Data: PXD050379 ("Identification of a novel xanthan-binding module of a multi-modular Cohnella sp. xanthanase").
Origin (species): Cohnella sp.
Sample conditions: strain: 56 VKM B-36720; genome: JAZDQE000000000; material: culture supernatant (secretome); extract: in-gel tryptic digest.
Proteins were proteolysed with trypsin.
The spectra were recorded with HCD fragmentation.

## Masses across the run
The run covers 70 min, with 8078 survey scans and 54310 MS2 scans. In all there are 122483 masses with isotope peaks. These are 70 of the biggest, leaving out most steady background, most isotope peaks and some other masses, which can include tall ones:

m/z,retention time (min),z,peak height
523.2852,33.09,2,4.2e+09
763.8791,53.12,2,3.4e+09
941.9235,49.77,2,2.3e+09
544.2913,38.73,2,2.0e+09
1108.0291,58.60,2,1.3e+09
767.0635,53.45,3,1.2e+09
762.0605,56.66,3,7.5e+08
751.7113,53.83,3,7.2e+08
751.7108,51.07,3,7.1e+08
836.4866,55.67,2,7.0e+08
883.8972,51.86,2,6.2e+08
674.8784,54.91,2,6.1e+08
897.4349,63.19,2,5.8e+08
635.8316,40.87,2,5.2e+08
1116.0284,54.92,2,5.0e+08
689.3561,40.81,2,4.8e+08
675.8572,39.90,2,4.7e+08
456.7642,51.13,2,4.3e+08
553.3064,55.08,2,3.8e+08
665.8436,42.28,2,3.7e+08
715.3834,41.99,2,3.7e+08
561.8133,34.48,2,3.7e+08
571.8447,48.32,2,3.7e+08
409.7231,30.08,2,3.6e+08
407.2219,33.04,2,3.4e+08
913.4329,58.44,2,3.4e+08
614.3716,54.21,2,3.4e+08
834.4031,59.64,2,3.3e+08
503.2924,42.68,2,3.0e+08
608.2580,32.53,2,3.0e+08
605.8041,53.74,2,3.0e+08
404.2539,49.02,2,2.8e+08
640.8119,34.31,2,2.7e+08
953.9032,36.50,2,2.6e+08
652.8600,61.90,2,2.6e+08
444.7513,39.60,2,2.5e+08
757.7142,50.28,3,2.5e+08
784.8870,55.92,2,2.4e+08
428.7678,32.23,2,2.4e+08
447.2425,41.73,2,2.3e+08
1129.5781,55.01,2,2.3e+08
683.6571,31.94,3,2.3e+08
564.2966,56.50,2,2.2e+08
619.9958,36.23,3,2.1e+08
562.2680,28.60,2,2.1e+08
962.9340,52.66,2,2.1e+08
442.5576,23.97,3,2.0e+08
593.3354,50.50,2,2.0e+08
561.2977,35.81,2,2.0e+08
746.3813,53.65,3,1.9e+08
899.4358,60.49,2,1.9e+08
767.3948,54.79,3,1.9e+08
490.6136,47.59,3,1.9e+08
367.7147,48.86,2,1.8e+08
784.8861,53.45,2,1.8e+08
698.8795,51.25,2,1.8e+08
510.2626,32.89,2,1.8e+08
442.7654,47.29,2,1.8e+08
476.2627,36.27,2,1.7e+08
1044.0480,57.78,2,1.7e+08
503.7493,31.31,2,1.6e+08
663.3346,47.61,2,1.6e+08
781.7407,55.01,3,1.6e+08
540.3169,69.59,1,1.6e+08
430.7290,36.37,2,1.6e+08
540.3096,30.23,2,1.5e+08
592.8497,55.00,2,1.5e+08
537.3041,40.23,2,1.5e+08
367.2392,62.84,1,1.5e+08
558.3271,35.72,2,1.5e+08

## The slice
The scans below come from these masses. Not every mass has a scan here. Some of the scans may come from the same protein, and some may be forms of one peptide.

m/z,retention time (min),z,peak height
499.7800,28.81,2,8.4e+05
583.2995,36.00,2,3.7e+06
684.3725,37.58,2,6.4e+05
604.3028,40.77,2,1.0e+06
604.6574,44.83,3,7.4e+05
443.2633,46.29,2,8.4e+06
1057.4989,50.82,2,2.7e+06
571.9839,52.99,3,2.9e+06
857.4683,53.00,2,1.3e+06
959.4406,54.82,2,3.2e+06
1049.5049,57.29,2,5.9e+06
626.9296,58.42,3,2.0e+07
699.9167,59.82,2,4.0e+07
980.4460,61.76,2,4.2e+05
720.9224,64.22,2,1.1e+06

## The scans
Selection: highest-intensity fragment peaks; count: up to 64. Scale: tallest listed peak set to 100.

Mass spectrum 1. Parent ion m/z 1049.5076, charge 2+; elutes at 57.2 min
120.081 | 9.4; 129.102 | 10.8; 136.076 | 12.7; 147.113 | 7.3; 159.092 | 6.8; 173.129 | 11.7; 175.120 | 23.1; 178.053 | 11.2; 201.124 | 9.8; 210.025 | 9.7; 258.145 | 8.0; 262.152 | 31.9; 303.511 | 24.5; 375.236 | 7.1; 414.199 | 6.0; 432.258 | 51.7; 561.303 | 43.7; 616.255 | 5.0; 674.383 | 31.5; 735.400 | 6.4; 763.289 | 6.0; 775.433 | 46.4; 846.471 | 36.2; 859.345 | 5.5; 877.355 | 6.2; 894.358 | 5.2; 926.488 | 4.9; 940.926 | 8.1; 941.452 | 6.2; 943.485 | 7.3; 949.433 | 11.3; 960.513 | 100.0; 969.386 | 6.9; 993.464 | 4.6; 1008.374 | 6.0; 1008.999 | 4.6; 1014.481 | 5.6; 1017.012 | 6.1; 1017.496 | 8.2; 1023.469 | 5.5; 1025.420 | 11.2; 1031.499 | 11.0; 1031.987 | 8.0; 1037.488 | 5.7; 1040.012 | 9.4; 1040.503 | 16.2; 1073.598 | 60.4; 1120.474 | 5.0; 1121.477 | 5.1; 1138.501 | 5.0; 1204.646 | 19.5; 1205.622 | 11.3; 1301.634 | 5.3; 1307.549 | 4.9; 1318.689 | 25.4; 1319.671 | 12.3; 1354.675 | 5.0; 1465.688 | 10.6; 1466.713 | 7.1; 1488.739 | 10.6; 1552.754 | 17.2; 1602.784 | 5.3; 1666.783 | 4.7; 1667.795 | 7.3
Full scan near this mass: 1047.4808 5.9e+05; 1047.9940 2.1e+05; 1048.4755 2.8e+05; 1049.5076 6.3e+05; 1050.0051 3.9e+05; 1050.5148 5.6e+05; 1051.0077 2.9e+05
Possible peptides:
  SLGSSNSM[Oxidation]NMINATLEGLSR (0.99)
Source protein: Small ribosomal subunit protein uS5 (rpsE, A0ABT6TC60, Cohnella hashimotonis)
Fragment ions: y1 at 175.120, y2 at 262.152, y3 at 375.236, y4 at 432.258, y5 at 561.303, y6 at 674.383, y7 at 775.433, y8 at 846.471, y9 at 960.513, y10 at 1073.598, y11 at 1204.646, y12 at 1318.689, y14 at 1552.754, y15 at 1666.783, y18++ at 949.433, b2 at 201.124, b3 at 258.145, b9 at 894.358, b10 at 1025.420, b11 at 1138.501, y9-NH3 at 943.485, y12-NH3 at 1301.634, y18-NH3++ at 940.926, b5-H2O at 414.199, b7-NH3 at 616.255, b8-NH3 at 763.289, b10-NH3 at 1008.374, b11-H2O at 1120.474, b11-NH3 at 1121.477, a2 at 173.129, p-CH4SO++ at 1017.496, p-H2O++ at 1040.503, y15 isotope at 1667.795

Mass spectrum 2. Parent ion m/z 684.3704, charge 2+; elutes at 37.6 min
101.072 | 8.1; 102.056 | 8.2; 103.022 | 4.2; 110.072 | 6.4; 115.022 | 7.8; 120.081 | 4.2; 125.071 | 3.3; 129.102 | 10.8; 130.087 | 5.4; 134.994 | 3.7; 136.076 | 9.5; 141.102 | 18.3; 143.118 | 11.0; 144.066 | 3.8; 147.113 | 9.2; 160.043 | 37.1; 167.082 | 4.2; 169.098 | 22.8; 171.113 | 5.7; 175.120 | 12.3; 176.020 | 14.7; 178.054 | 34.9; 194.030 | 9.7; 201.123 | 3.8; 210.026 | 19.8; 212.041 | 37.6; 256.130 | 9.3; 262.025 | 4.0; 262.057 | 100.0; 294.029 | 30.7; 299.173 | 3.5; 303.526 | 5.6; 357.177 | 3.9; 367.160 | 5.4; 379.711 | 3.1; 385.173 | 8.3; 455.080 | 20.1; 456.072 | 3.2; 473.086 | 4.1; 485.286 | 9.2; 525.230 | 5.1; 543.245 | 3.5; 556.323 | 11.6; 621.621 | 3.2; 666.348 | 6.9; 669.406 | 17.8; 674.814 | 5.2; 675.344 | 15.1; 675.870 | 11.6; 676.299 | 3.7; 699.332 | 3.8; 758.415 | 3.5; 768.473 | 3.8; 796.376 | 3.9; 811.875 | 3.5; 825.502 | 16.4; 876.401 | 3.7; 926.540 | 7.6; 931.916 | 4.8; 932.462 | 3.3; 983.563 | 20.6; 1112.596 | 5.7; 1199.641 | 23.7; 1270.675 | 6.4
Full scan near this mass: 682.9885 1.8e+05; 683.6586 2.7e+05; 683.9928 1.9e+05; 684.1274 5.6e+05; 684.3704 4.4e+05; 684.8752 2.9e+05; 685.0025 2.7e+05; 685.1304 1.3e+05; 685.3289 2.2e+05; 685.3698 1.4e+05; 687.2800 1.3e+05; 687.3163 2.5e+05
Possible peptides:
  PASEGTGVIAGGPVR (0.99)
Source protein: Small ribosomal subunit protein uS5 (rpsE, A0ABT6TC60, Cohnella hashimotonis)
Fragment ions: y1 at 175.120, y5 at 485.286, y6 at 556.323, y7 at 669.406, y8 at 768.473, y9 at 825.502, y10 at 926.540, y11 at 983.563, y12 at 1112.596, y13 at 1199.641, y14 at 1270.675, b2 at 169.098, b3 at 256.130, b4 at 385.173, b6 at 543.245, b8 at 699.332, b4-H2O at 367.160, b6-H2O at 525.230, a2 at 141.102, a4 at 357.177, int. IAGG at 299.173, imm. E at 102.056

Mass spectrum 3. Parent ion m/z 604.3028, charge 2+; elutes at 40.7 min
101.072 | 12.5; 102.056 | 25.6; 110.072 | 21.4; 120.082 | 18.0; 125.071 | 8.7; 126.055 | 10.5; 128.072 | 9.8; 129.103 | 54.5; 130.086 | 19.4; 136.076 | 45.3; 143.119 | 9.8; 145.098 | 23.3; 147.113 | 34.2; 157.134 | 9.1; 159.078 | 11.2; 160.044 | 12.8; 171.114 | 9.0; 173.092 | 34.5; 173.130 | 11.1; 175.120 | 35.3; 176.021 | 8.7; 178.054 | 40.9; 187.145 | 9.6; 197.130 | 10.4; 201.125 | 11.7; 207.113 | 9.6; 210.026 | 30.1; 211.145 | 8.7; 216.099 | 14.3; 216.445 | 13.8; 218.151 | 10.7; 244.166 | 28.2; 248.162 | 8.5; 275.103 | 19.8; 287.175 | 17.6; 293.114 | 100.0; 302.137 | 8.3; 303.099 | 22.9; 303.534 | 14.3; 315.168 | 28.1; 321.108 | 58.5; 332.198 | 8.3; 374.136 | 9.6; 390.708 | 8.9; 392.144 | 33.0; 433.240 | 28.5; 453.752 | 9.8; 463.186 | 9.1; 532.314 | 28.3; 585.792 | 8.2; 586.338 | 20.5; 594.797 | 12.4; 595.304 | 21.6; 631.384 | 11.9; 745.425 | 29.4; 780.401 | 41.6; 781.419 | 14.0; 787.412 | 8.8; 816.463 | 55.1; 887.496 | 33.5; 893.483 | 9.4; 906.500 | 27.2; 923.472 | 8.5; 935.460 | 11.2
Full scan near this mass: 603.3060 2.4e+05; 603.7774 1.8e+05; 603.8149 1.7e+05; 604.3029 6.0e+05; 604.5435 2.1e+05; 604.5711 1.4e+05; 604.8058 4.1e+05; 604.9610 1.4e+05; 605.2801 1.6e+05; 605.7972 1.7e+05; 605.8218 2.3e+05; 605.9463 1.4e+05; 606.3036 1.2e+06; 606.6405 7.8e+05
Possible peptides:
  [Acetyl]-DYAANVVTNAK (0.75)
Source protein: Serine hydroxymethyltransferase (glyA, A0ABT6TTN9, Cohnella hashimotonis), if the peptide is right
Fragment ions: y1 at 147.113, y2 at 218.151, y3 at 332.198, y4 at 433.240, y5 at 532.314, y6 at 631.384, y7 at 745.425, y8 at 816.463, y9 at 887.496, b2 at 321.108, b3 at 392.144, b4 at 463.186, y1-H2O at 129.103, y1-NH3 at 130.086, y2-NH3 at 201.125, y3-NH3 at 315.168, b2-H2O at 303.099, b3-H2O at 374.136, a2 at 293.114, p-H2O++ at 595.304, int. TN at 216.099, imm. Y at 136.076

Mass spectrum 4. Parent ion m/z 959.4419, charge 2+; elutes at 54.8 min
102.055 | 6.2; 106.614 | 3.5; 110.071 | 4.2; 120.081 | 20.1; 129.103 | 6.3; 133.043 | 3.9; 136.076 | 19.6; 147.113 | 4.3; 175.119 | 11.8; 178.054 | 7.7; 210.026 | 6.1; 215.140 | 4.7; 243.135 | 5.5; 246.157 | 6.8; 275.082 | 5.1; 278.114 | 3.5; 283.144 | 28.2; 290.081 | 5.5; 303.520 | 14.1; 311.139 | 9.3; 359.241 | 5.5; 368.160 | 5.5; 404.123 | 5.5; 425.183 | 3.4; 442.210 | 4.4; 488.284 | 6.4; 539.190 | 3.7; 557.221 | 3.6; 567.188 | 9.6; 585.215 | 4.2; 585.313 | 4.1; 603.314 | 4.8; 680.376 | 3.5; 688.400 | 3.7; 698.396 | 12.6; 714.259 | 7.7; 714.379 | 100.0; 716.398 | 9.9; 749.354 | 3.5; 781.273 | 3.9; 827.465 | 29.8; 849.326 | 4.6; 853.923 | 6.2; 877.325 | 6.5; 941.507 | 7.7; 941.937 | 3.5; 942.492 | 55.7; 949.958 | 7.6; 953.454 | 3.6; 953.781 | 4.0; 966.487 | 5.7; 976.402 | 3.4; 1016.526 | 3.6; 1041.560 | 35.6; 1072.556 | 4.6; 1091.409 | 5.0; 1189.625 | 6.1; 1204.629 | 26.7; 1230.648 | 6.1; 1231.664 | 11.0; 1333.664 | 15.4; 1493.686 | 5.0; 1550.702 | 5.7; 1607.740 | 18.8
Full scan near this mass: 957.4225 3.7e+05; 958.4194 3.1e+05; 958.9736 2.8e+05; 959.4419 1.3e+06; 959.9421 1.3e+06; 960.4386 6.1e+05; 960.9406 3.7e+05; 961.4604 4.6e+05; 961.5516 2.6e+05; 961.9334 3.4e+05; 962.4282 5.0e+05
Possible peptides:
  FYGGC[Carbamidomethyl]EYVDIPEEIAR (0.99)
Source protein: Serine hydroxymethyltransferase (glyA, A0ABT6TTN9, Cohnella hashimotonis)
Fragment ions: y1 at 175.119, y2 at 246.157, y3 at 359.241, y4 at 488.284, y6 at 714.379, y7 at 827.465, y8 at 942.492, y9 at 1041.560, y10 at 1204.629, y11 at 1333.664, y12 at 1493.686, y14 at 1607.740, b2 at 311.139, b3 at 368.160, b4 at 425.183, b5 at 585.215, b6 at 714.259, b7 at 877.325, b9 at 1091.409, a2 at 283.144, a5 at 557.221, a7 at 849.326, int. EI-CO at 215.140, int. EI at 243.135, int. GGC[Carbamidomethyl] at 275.082, int. YGG at 278.114, int. C[Carbamidomethyl]E at 290.081, int. GGC[Carbamidomethyl]E at 404.123, imm. E at 102.055, imm. F at 120.081, imm. C(cam) at 133.043, imm. Y at 136.076

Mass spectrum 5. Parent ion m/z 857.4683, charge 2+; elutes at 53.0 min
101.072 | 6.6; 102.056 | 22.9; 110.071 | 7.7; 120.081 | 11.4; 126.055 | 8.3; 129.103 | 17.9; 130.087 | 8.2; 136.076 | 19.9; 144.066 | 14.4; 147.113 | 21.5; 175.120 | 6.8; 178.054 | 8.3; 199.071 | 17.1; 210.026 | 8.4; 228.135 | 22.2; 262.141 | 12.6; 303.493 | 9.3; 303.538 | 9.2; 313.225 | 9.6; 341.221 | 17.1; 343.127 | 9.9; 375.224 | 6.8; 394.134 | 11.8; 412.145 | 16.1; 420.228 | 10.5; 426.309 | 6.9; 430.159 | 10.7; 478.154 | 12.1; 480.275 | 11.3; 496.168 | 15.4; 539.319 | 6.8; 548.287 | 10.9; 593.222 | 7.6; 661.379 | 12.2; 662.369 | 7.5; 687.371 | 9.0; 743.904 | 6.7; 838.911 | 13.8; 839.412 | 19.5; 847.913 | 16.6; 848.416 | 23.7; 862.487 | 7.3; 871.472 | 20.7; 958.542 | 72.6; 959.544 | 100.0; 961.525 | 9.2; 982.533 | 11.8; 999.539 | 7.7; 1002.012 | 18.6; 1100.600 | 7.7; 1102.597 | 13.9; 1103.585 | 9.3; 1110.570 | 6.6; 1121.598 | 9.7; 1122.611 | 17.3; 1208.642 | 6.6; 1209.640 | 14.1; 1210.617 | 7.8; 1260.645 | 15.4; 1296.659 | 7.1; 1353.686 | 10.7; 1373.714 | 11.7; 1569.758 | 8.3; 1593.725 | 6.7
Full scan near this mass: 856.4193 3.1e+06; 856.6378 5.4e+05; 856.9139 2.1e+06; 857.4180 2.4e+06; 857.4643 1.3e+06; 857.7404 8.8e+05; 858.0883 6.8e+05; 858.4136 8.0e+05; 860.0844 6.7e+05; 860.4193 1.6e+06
Possible peptides:
  GGLILC[Carbamidomethyl]TKPWAAAIDK (0.90)
Source protein: Serine hydroxymethyltransferase (glyA, A0ABT6TTN9, Cohnella hashimotonis)
Fragment ions: y1 at 147.113, y2 at 262.141, y3 at 375.224, y8 at 871.472, y10 at 1100.600, y11 at 1260.645, y12 at 1373.714, y12++ at 687.371, y13++ at 743.904, b3 at 228.135, b4 at 341.221, y1-H2O at 129.103, y1-NH3 at 130.087, y9-NH3 at 982.533, a4 at 313.225

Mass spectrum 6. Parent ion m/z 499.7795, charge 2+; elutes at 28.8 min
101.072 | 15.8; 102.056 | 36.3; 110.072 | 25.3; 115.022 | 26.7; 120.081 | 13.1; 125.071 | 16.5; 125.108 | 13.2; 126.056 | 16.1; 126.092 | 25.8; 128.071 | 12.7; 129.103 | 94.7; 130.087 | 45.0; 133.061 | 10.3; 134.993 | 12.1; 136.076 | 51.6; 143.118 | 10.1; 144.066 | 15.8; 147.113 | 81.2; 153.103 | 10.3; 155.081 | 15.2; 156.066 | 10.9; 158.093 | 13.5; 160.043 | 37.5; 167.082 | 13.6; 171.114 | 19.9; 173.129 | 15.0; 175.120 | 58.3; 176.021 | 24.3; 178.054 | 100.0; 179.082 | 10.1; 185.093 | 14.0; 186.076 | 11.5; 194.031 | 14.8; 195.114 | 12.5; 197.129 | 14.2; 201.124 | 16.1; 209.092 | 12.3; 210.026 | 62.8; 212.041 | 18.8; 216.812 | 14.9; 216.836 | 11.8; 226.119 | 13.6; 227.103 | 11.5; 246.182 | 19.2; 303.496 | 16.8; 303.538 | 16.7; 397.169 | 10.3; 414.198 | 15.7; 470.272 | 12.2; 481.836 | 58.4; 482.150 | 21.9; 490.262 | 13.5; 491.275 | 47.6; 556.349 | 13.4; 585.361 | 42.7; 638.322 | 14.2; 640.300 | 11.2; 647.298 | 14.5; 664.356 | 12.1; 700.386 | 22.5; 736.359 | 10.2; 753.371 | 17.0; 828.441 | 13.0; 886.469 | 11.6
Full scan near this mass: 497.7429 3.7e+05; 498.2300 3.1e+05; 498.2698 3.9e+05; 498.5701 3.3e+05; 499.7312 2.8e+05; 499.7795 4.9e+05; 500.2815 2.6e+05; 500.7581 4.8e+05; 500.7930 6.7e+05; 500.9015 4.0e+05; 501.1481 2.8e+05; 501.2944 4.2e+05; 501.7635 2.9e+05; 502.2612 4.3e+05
Possible peptides:
  [Acetyl]-KQDPEIVK (0.90)
Source protein: Serine hydroxymethyltransferase (glyA, A0ABT6TTN9, Cohnella hashimotonis)
Fragment ions: y1 at 147.113, y2 at 246.182, y5 at 585.361, y6 at 700.386, y7 at 828.441, b1 at 171.114, b3 at 414.198, b5 at 640.300, b6 at 753.371, y1-H2O at 129.103, y1-NH3 at 130.087, b3-NH3 at 397.169, b6-NH3 at 736.359, a1 at 143.118, p-NH3++ at 491.275, imm. Q at 101.072, imm. E at 102.056

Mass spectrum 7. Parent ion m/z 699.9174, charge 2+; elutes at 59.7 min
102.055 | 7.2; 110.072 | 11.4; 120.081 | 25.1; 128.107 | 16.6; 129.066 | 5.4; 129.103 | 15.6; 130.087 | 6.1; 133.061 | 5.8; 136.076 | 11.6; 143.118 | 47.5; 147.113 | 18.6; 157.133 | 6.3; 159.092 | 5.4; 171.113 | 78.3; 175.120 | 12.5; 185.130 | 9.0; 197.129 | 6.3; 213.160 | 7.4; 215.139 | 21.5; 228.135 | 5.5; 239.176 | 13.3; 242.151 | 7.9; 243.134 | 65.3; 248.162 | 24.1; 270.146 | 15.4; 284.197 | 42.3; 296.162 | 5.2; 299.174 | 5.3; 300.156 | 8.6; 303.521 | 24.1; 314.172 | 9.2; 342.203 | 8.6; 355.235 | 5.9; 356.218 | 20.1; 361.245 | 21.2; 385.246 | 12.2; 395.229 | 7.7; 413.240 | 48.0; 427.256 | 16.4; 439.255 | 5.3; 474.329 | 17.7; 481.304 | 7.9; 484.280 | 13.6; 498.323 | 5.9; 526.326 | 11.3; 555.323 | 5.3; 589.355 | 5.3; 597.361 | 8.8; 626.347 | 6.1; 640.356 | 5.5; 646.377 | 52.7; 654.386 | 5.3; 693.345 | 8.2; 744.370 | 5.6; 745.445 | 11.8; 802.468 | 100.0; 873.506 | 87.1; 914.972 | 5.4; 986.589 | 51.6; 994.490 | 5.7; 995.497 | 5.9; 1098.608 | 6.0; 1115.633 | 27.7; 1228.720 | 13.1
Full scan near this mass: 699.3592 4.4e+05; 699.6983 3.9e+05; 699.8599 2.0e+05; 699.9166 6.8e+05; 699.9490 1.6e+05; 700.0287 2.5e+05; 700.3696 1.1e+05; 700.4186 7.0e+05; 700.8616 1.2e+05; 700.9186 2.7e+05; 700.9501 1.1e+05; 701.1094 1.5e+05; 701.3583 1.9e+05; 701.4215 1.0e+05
Possible peptides:
  AVLELAGVGDILTK (0.99)
Source protein: Small ribosomal subunit protein uS5 (rpsE, A0ABT6TC60, Cohnella hashimotonis)
Fragment ions: y1 at 147.113, y2 at 248.162, y3 at 361.245, y4 at 474.329, y5 at 589.355, y6 at 646.377, y7 at 745.445, y8 at 802.468, y9 at 873.506, y10 at 986.589, y11 at 1115.633, y12 at 1228.720, b2 at 171.113, b3 at 284.197, b4 at 413.240, b5 at 526.326, b6 at 597.361, b7 at 654.386, y1-H2O at 129.103, y1-NH3 at 130.087, y11-NH3 at 1098.608, b4-H2O at 395.229, a2 at 143.118, a4 at 385.246, int. AG at 129.066, int. LA-CO at 157.133, int. LA at 185.130, int. LT-H2O at 197.129, int. VL at 213.160, int. LT at 215.139, int. AGV at 228.135, int. LAG at 242.151, int. LE at 243.134, int. ELA-H2O at 296.162, int. ELA at 314.172, int. VLE at 342.203, int. LEL at 356.218, int. LELA at 427.256, imm. E at 102.055

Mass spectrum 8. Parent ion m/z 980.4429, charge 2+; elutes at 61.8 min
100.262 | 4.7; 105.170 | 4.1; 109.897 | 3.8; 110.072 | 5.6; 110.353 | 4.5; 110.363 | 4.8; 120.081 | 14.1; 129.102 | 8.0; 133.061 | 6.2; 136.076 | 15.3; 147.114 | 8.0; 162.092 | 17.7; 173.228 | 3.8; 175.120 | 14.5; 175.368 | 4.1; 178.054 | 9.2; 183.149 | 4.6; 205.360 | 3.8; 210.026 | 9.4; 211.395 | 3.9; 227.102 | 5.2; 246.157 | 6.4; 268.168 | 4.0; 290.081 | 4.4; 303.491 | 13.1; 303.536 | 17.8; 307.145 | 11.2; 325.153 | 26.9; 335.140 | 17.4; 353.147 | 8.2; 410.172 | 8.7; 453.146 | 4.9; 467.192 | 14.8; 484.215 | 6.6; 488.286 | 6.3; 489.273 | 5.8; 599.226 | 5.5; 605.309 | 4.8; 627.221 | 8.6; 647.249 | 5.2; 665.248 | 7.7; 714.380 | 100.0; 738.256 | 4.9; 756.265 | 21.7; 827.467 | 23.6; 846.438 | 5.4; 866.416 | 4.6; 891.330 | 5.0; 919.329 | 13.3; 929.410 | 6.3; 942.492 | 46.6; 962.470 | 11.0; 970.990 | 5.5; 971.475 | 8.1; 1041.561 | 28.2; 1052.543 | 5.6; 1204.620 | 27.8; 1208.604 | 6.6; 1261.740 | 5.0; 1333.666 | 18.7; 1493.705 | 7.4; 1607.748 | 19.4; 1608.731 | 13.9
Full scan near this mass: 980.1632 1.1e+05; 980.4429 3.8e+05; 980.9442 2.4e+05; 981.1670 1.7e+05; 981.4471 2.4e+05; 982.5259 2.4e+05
Relative to scan 4, the neutral mass is about 42.00 Da heavier. Recurring here: scan 4's y6, y7, y8, y9, y10, y11, y12 and y14. Shifted by that mass: scan 4's b2 to 353.147, b3 to 410.172, b4 to 467.192, b5 to 627.221, b6 to 756.265.
Possible peptides:
  [Acetyl]-FYGGC[Carbamidomethyl]EYVDIPEEIAR (0.85)
Source protein: Serine hydroxymethyltransferase (glyA, A0ABT6TTN9, Cohnella hashimotonis)
Fragment ions: y1 at 175.120, y2 at 246.157, y4 at 488.286, y6 at 714.380, y7 at 827.467, y8 at 942.492, y9 at 1041.561, y10 at 1204.620, y11 at 1333.666, y12 at 1493.705, y14 at 1607.748, b2 at 353.147, b3 at 410.172, b4 at 467.192, b5 at 627.221, b6 at 756.265, b7 at 919.329, b2-H2O at 335.140, b6-H2O at 738.256, a1 at 162.092, a2 at 325.153, a5 at 599.226, int. PE at 227.102, int. C[Carbamidomethyl]E at 290.081, int. C[Carbamidomethyl]EY at 453.146, imm. F at 120.081, imm. Y at 136.076

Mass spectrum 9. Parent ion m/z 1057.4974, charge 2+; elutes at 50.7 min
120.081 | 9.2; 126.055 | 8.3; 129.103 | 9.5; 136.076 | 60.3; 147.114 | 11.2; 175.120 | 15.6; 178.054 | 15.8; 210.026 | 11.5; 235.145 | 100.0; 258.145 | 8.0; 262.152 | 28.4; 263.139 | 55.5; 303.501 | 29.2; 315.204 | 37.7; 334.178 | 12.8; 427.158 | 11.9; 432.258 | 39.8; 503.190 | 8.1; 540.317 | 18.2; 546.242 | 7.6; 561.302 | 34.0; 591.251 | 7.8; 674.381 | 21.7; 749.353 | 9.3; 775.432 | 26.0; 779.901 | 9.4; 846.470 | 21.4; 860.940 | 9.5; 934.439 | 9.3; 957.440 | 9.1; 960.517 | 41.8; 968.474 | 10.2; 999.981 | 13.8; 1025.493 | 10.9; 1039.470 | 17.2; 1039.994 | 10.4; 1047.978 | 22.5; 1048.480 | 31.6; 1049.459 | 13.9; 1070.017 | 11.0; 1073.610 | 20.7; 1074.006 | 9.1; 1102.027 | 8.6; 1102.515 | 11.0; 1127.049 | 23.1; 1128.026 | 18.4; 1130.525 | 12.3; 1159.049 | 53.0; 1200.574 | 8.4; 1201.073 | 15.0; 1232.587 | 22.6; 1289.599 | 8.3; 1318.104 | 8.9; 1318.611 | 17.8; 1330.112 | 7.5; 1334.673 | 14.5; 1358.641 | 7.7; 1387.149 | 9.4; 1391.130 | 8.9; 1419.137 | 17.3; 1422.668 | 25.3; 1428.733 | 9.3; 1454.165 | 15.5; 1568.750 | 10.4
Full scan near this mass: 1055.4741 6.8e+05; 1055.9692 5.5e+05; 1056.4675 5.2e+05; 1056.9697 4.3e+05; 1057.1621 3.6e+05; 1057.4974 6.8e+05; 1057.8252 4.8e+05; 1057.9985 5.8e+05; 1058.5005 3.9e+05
Compared with scan 1, the neutral mass is about 15.98 Da heavier. Recurring here: that scan's y2, y4, y5, y6, y7, y8, y9 and y10. Moved by the same mass, divided by the ion's charge: scan 1's y12 to 1334.673, y14 to 1568.750, y18++ to 957.440.
Possible peptides:
  SLGSSNSM[Oxidation]NM[Oxidation]INATLEGLSR (0.99)
Source protein: Small ribosomal subunit protein uS5 (rpsE, A0ABT6TC60, Cohnella hashimotonis)
Fragment ions: y1 at 175.120, y2 at 262.152, y4 at 432.258, y5 at 561.302, y6 at 674.381, y7 at 775.432, y8 at 846.470, y9 at 960.517, y10 at 1073.610, y12 at 1334.673, y14 at 1568.750, y18++ at 957.440, b3 at 258.145, p-CH4SO++ at 1025.493, p-H2O++ at 1048.480

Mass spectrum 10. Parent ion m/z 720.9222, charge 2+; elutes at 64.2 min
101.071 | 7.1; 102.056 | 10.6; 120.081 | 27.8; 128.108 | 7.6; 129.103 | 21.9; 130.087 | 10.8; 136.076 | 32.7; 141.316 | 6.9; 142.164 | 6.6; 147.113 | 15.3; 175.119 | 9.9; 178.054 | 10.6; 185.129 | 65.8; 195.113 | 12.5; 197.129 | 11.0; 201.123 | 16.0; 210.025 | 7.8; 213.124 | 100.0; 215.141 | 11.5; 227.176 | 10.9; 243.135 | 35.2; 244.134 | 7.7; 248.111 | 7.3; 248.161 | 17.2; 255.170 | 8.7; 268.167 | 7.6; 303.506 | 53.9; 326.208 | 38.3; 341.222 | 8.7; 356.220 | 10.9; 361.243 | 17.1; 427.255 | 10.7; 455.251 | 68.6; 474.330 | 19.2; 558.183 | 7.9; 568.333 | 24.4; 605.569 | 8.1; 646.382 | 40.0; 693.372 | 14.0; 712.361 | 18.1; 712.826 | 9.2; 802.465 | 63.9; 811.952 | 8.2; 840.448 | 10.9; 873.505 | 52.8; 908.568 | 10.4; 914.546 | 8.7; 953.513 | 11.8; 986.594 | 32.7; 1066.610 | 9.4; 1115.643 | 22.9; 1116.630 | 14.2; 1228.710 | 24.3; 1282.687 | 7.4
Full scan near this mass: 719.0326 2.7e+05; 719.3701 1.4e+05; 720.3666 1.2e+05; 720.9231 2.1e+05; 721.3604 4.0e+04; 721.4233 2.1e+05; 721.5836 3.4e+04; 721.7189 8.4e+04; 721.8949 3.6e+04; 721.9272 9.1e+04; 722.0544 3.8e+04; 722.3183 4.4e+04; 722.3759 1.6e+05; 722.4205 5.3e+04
Compared with scan 7, this peptide measures about 42.01 Da heavier. The peaks in common include that scan's y3, y4, y6, y8, y9, y10, y11 and y12. Moved by the same mass: scan 7's b2 to 213.124, b3 to 326.208, b4 to 455.251, b5 to 568.333.
Possible peptides:
  [Acetyl]-AVLELAGVGDILTK (0.85)
Source protein: Small ribosomal subunit protein uS5 (rpsE, A0ABT6TC60, Cohnella hashimotonis)
Fragment ions: y1 at 147.113, y2 at 248.161, y3 at 361.243, y4 at 474.330, y6 at 646.382, y8 at 802.465, y9 at 873.505, y10 at 986.594, y11 at 1115.643, y12 at 1228.710, b2 at 213.124, b3 at 326.208, b4 at 455.251, b5 at 568.333, y1-H2O at 129.103, y1-NH3 at 130.087, b2-H2O at 195.113, a2 at 185.129, a4 at 427.255, int. LT-H2O at 197.129, int. LT at 215.141, int. IL at 227.176, int. LE at 243.135, int. LAGV at 341.222, int. LEL at 356.220, imm. E at 102.056

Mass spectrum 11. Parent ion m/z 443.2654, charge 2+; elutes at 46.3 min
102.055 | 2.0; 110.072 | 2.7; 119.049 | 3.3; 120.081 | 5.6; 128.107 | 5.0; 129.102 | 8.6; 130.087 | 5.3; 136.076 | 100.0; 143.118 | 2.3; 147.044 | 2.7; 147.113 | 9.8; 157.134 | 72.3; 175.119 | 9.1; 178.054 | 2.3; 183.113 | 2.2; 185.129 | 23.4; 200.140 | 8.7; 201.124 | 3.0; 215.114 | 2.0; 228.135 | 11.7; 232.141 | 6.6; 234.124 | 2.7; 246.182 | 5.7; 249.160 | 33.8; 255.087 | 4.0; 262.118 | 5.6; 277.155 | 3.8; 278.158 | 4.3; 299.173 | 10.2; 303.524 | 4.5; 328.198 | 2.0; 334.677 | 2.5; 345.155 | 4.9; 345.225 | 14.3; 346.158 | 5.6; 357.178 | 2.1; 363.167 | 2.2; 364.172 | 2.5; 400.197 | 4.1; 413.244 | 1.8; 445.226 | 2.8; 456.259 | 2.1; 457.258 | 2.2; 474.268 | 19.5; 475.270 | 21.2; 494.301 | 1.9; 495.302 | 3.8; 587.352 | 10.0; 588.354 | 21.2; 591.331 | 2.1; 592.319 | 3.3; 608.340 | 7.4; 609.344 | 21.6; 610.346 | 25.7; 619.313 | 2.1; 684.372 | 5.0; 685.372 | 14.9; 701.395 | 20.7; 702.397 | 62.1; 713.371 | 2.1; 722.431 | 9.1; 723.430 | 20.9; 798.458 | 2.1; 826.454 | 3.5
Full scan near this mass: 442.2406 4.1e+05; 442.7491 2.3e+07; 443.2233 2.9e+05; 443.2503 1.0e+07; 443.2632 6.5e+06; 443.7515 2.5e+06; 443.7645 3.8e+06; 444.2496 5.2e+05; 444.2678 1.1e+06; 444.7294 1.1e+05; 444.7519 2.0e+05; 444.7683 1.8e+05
Possible peptides:
  ALNLELGR (0.99)
Source protein: Serine hydroxymethyltransferase (glyA, A0ABT6TTN9, Cohnella hashimotonis)
Fragment ions: y1 at 175.119, y2 at 232.141, y3 at 345.225, y4 at 474.268, y5 at 587.352, y6 at 701.395, b2 at 185.129, b3 at 299.173, y2-NH3 at 215.114, y3-NH3 at 328.198, y4-H2O at 456.259, y6-NH3 at 684.372, a2 at 157.134, int. NLE at 357.178, int. LELG at 413.244, imm. E at 102.055

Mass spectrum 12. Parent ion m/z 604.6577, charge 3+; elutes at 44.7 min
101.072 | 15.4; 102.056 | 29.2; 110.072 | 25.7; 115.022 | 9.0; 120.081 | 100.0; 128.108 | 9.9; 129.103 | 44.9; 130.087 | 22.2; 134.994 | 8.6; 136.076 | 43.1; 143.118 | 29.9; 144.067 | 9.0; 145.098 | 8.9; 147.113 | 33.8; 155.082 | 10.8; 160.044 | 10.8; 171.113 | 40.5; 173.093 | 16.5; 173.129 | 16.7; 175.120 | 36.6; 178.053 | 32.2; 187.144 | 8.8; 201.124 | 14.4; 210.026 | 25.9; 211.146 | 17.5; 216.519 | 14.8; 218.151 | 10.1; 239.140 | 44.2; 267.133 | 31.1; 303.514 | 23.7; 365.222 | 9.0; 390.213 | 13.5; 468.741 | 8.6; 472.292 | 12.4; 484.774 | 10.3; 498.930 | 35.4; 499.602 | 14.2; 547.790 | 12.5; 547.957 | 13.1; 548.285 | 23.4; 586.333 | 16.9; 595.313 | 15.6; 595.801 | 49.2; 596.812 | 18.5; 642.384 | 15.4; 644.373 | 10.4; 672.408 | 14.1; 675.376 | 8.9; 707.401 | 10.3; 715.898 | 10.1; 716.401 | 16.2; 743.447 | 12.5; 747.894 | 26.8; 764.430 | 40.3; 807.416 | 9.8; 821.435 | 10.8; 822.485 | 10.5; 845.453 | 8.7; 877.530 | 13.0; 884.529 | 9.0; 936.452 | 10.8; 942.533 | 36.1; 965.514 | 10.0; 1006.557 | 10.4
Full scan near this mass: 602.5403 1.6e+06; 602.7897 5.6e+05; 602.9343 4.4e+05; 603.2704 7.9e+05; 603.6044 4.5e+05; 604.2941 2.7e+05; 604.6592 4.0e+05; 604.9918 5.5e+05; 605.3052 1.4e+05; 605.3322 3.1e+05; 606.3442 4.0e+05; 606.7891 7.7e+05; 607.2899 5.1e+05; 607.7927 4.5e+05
Possible peptides:
  AVFPGTQGGPLM[Oxidation]HTIAAK (0.90)
Source protein: Serine hydroxymethyltransferase (glyA, A0ABT6TTN9, Cohnella hashimotonis)
Fragment ions: y1 at 147.113, y2 at 218.151, y3++ at 145.098, y15++ at 747.894, y15+++ at 498.930, y16++ at 821.435, y16+++ at 547.957, b2 at 171.113, y1-H2O at 129.103, y1-NH3 at 130.087, y2-NH3 at 201.124, y11-NH3++ at 547.790, y15-CH4SO++ at 715.898, a2 at 143.118, imm. Q at 101.072, imm. H at 110.072, imm. F at 120.081, y15-CH4SO++ isotope at 716.401

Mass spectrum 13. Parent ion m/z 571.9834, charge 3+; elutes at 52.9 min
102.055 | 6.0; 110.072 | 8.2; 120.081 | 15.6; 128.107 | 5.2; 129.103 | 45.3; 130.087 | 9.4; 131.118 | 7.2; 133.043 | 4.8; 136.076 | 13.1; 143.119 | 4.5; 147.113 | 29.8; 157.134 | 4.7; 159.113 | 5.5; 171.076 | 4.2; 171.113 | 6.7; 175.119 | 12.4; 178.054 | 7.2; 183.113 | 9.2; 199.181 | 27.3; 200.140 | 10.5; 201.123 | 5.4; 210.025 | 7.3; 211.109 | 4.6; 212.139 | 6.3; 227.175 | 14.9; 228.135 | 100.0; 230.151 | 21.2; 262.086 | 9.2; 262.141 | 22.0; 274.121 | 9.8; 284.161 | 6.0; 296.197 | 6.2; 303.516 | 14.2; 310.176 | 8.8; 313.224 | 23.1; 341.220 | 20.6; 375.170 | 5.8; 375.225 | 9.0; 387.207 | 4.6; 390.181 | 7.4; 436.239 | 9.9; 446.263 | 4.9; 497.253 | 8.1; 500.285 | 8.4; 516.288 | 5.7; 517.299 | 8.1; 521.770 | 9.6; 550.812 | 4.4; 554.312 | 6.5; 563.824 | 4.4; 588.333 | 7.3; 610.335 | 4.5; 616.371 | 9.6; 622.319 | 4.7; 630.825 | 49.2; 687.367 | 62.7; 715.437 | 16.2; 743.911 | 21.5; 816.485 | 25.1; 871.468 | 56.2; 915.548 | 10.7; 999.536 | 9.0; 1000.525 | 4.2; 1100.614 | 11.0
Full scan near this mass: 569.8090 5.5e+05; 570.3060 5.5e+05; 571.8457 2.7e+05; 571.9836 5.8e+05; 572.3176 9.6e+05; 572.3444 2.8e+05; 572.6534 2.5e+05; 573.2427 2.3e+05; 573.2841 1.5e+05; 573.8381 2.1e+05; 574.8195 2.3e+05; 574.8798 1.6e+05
The same neutral mass as scan 5, at another charge and at about the same time. The peaks in common include that scan's b4, y1, y2, y3, y8, y10, y12++ and y13++.
Possible peptides:
  GGLILC[Carbamidomethyl]TKPWAAAIDK (0.99)
Source protein: Serine hydroxymethyltransferase (glyA, A0ABT6TTN9, Cohnella hashimotonis)
Fragment ions: y1 at 147.113, y2 at 262.141, y3 at 375.225, y4 at 446.263, y5 at 517.299, y6 at 588.333, y8 at 871.468, y8++ at 436.239, y9++ at 500.285, y10 at 1100.614, y10++ at 550.812, y11++ at 630.825, y12++ at 687.367, y13++ at 743.911, b3 at 228.135, b4 at 341.220, y1-H2O at 129.103, y1-NH3 at 130.087, y11-NH3++ at 622.319, a3 at 200.140, a4 at 313.224, int. GL-CO at 143.119, int. GL at 171.113, int. LI-CO at 199.181, int. TK-H2O at 212.139, int. LI at 227.175, int. TK at 230.151, int. C[Carbamidomethyl]T at 262.086, int. LC[Carbamidomethyl] at 274.121, int. LC[Carbamidomethyl]T at 375.170, int. ILC[Carbamidomethyl] at 387.207, int. C[Carbamidomethyl]TK at 390.181, int. PWAAA at 497.253, int. PWAAAI at 610.335, imm. C(cam) at 133.043

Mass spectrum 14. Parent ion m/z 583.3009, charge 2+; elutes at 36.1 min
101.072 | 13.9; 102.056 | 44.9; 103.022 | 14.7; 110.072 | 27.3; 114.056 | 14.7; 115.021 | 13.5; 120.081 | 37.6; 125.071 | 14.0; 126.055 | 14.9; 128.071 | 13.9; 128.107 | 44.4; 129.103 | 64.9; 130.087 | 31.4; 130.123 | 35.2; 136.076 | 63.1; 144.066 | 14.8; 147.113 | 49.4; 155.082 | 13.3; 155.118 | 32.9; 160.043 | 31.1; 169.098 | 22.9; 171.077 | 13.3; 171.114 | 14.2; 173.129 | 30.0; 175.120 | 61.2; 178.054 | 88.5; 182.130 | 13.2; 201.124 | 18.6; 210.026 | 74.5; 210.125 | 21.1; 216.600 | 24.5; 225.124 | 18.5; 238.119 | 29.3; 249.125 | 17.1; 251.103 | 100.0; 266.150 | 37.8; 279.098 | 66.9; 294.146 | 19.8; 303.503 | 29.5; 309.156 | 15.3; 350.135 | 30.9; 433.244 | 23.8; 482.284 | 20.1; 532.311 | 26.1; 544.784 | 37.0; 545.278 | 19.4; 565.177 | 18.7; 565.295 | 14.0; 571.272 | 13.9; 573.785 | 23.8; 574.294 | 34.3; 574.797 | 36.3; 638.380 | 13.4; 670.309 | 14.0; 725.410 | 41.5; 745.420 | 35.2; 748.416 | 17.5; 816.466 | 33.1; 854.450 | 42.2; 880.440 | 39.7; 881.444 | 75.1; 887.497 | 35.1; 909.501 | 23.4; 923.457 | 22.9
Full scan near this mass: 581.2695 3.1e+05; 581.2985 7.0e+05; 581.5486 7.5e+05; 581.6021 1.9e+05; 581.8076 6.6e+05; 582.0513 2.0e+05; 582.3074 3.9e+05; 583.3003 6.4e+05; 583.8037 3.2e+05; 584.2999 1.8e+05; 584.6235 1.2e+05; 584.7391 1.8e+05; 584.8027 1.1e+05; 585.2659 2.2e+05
Possible peptides:
  DYAANVVTNAK (0.99)
Source protein: Serine hydroxymethyltransferase (glyA, A0ABT6TTN9, Cohnella hashimotonis)
Fragment ions: y1 at 147.113, y4 at 433.244, y5 at 532.311, y7 at 745.420, y8 at 816.466, y9 at 887.497, b2 at 279.098, b3 at 350.135, y1-H2O at 129.103, y1-NH3 at 130.087, y2-NH3 at 201.124, a2 at 251.103, p-H2O++ at 574.294, imm. Y at 136.076, p-H2O++ isotope at 574.797

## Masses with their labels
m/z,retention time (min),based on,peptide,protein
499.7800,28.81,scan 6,[Acetyl]-KQDPEIVK,glyA
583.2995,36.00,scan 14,DYAANVVTNAK,glyA
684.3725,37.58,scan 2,PASEGTGVIAGGPVR,rpsE
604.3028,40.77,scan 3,[Acetyl]-DYAANVVTNAK (uncertain),"glyA, if the peptide is right"
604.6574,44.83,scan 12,AVFPGTQGGPLM[Oxidation]HTIAAK,glyA
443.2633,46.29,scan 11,ALNLELGR,glyA
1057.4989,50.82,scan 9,SLGSSNSM[Oxidation]NM[Oxidation]INATLEGLSR,rpsE
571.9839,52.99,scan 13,GGLILC[Carbamidomethyl]TKPWAAAIDK,glyA
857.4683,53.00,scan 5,GGLILC[Carbamidomethyl]TKPWAAAIDK,glyA
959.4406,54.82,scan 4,FYGGC[Carbamidomethyl]EYVDIPEEIAR,glyA
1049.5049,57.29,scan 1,SLGSSNSM[Oxidation]NMINATLEGLSR,rpsE
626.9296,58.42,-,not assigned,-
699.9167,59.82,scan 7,AVLELAGVGDILTK,rpsE
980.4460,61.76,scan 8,[Acetyl]-FYGGC[Carbamidomethyl]EYVDIPEEIAR,glyA
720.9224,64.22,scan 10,[Acetyl]-AVLELAGVGDILTK,rpsE

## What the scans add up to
- Scans 1, 2, 7, 9 and 10: 3 peptides of Small ribosomal subunit protein uS5 (rpsE, A0ABT6TC60, Cohnella hashimotonis). These scans cover residues 97-145 of its 165 residues.
- Scans 4, 5, 6, 8, 11, 12, 13 and 14: 6 peptides of Serine hydroxymethyltransferase (glyA, A0ABT6TTN9, Cohnella hashimotonis). These scans cover residues 7-22, 61-76, 234-267 and 281-291 of its 416 residues. Scan 3 may belong here too.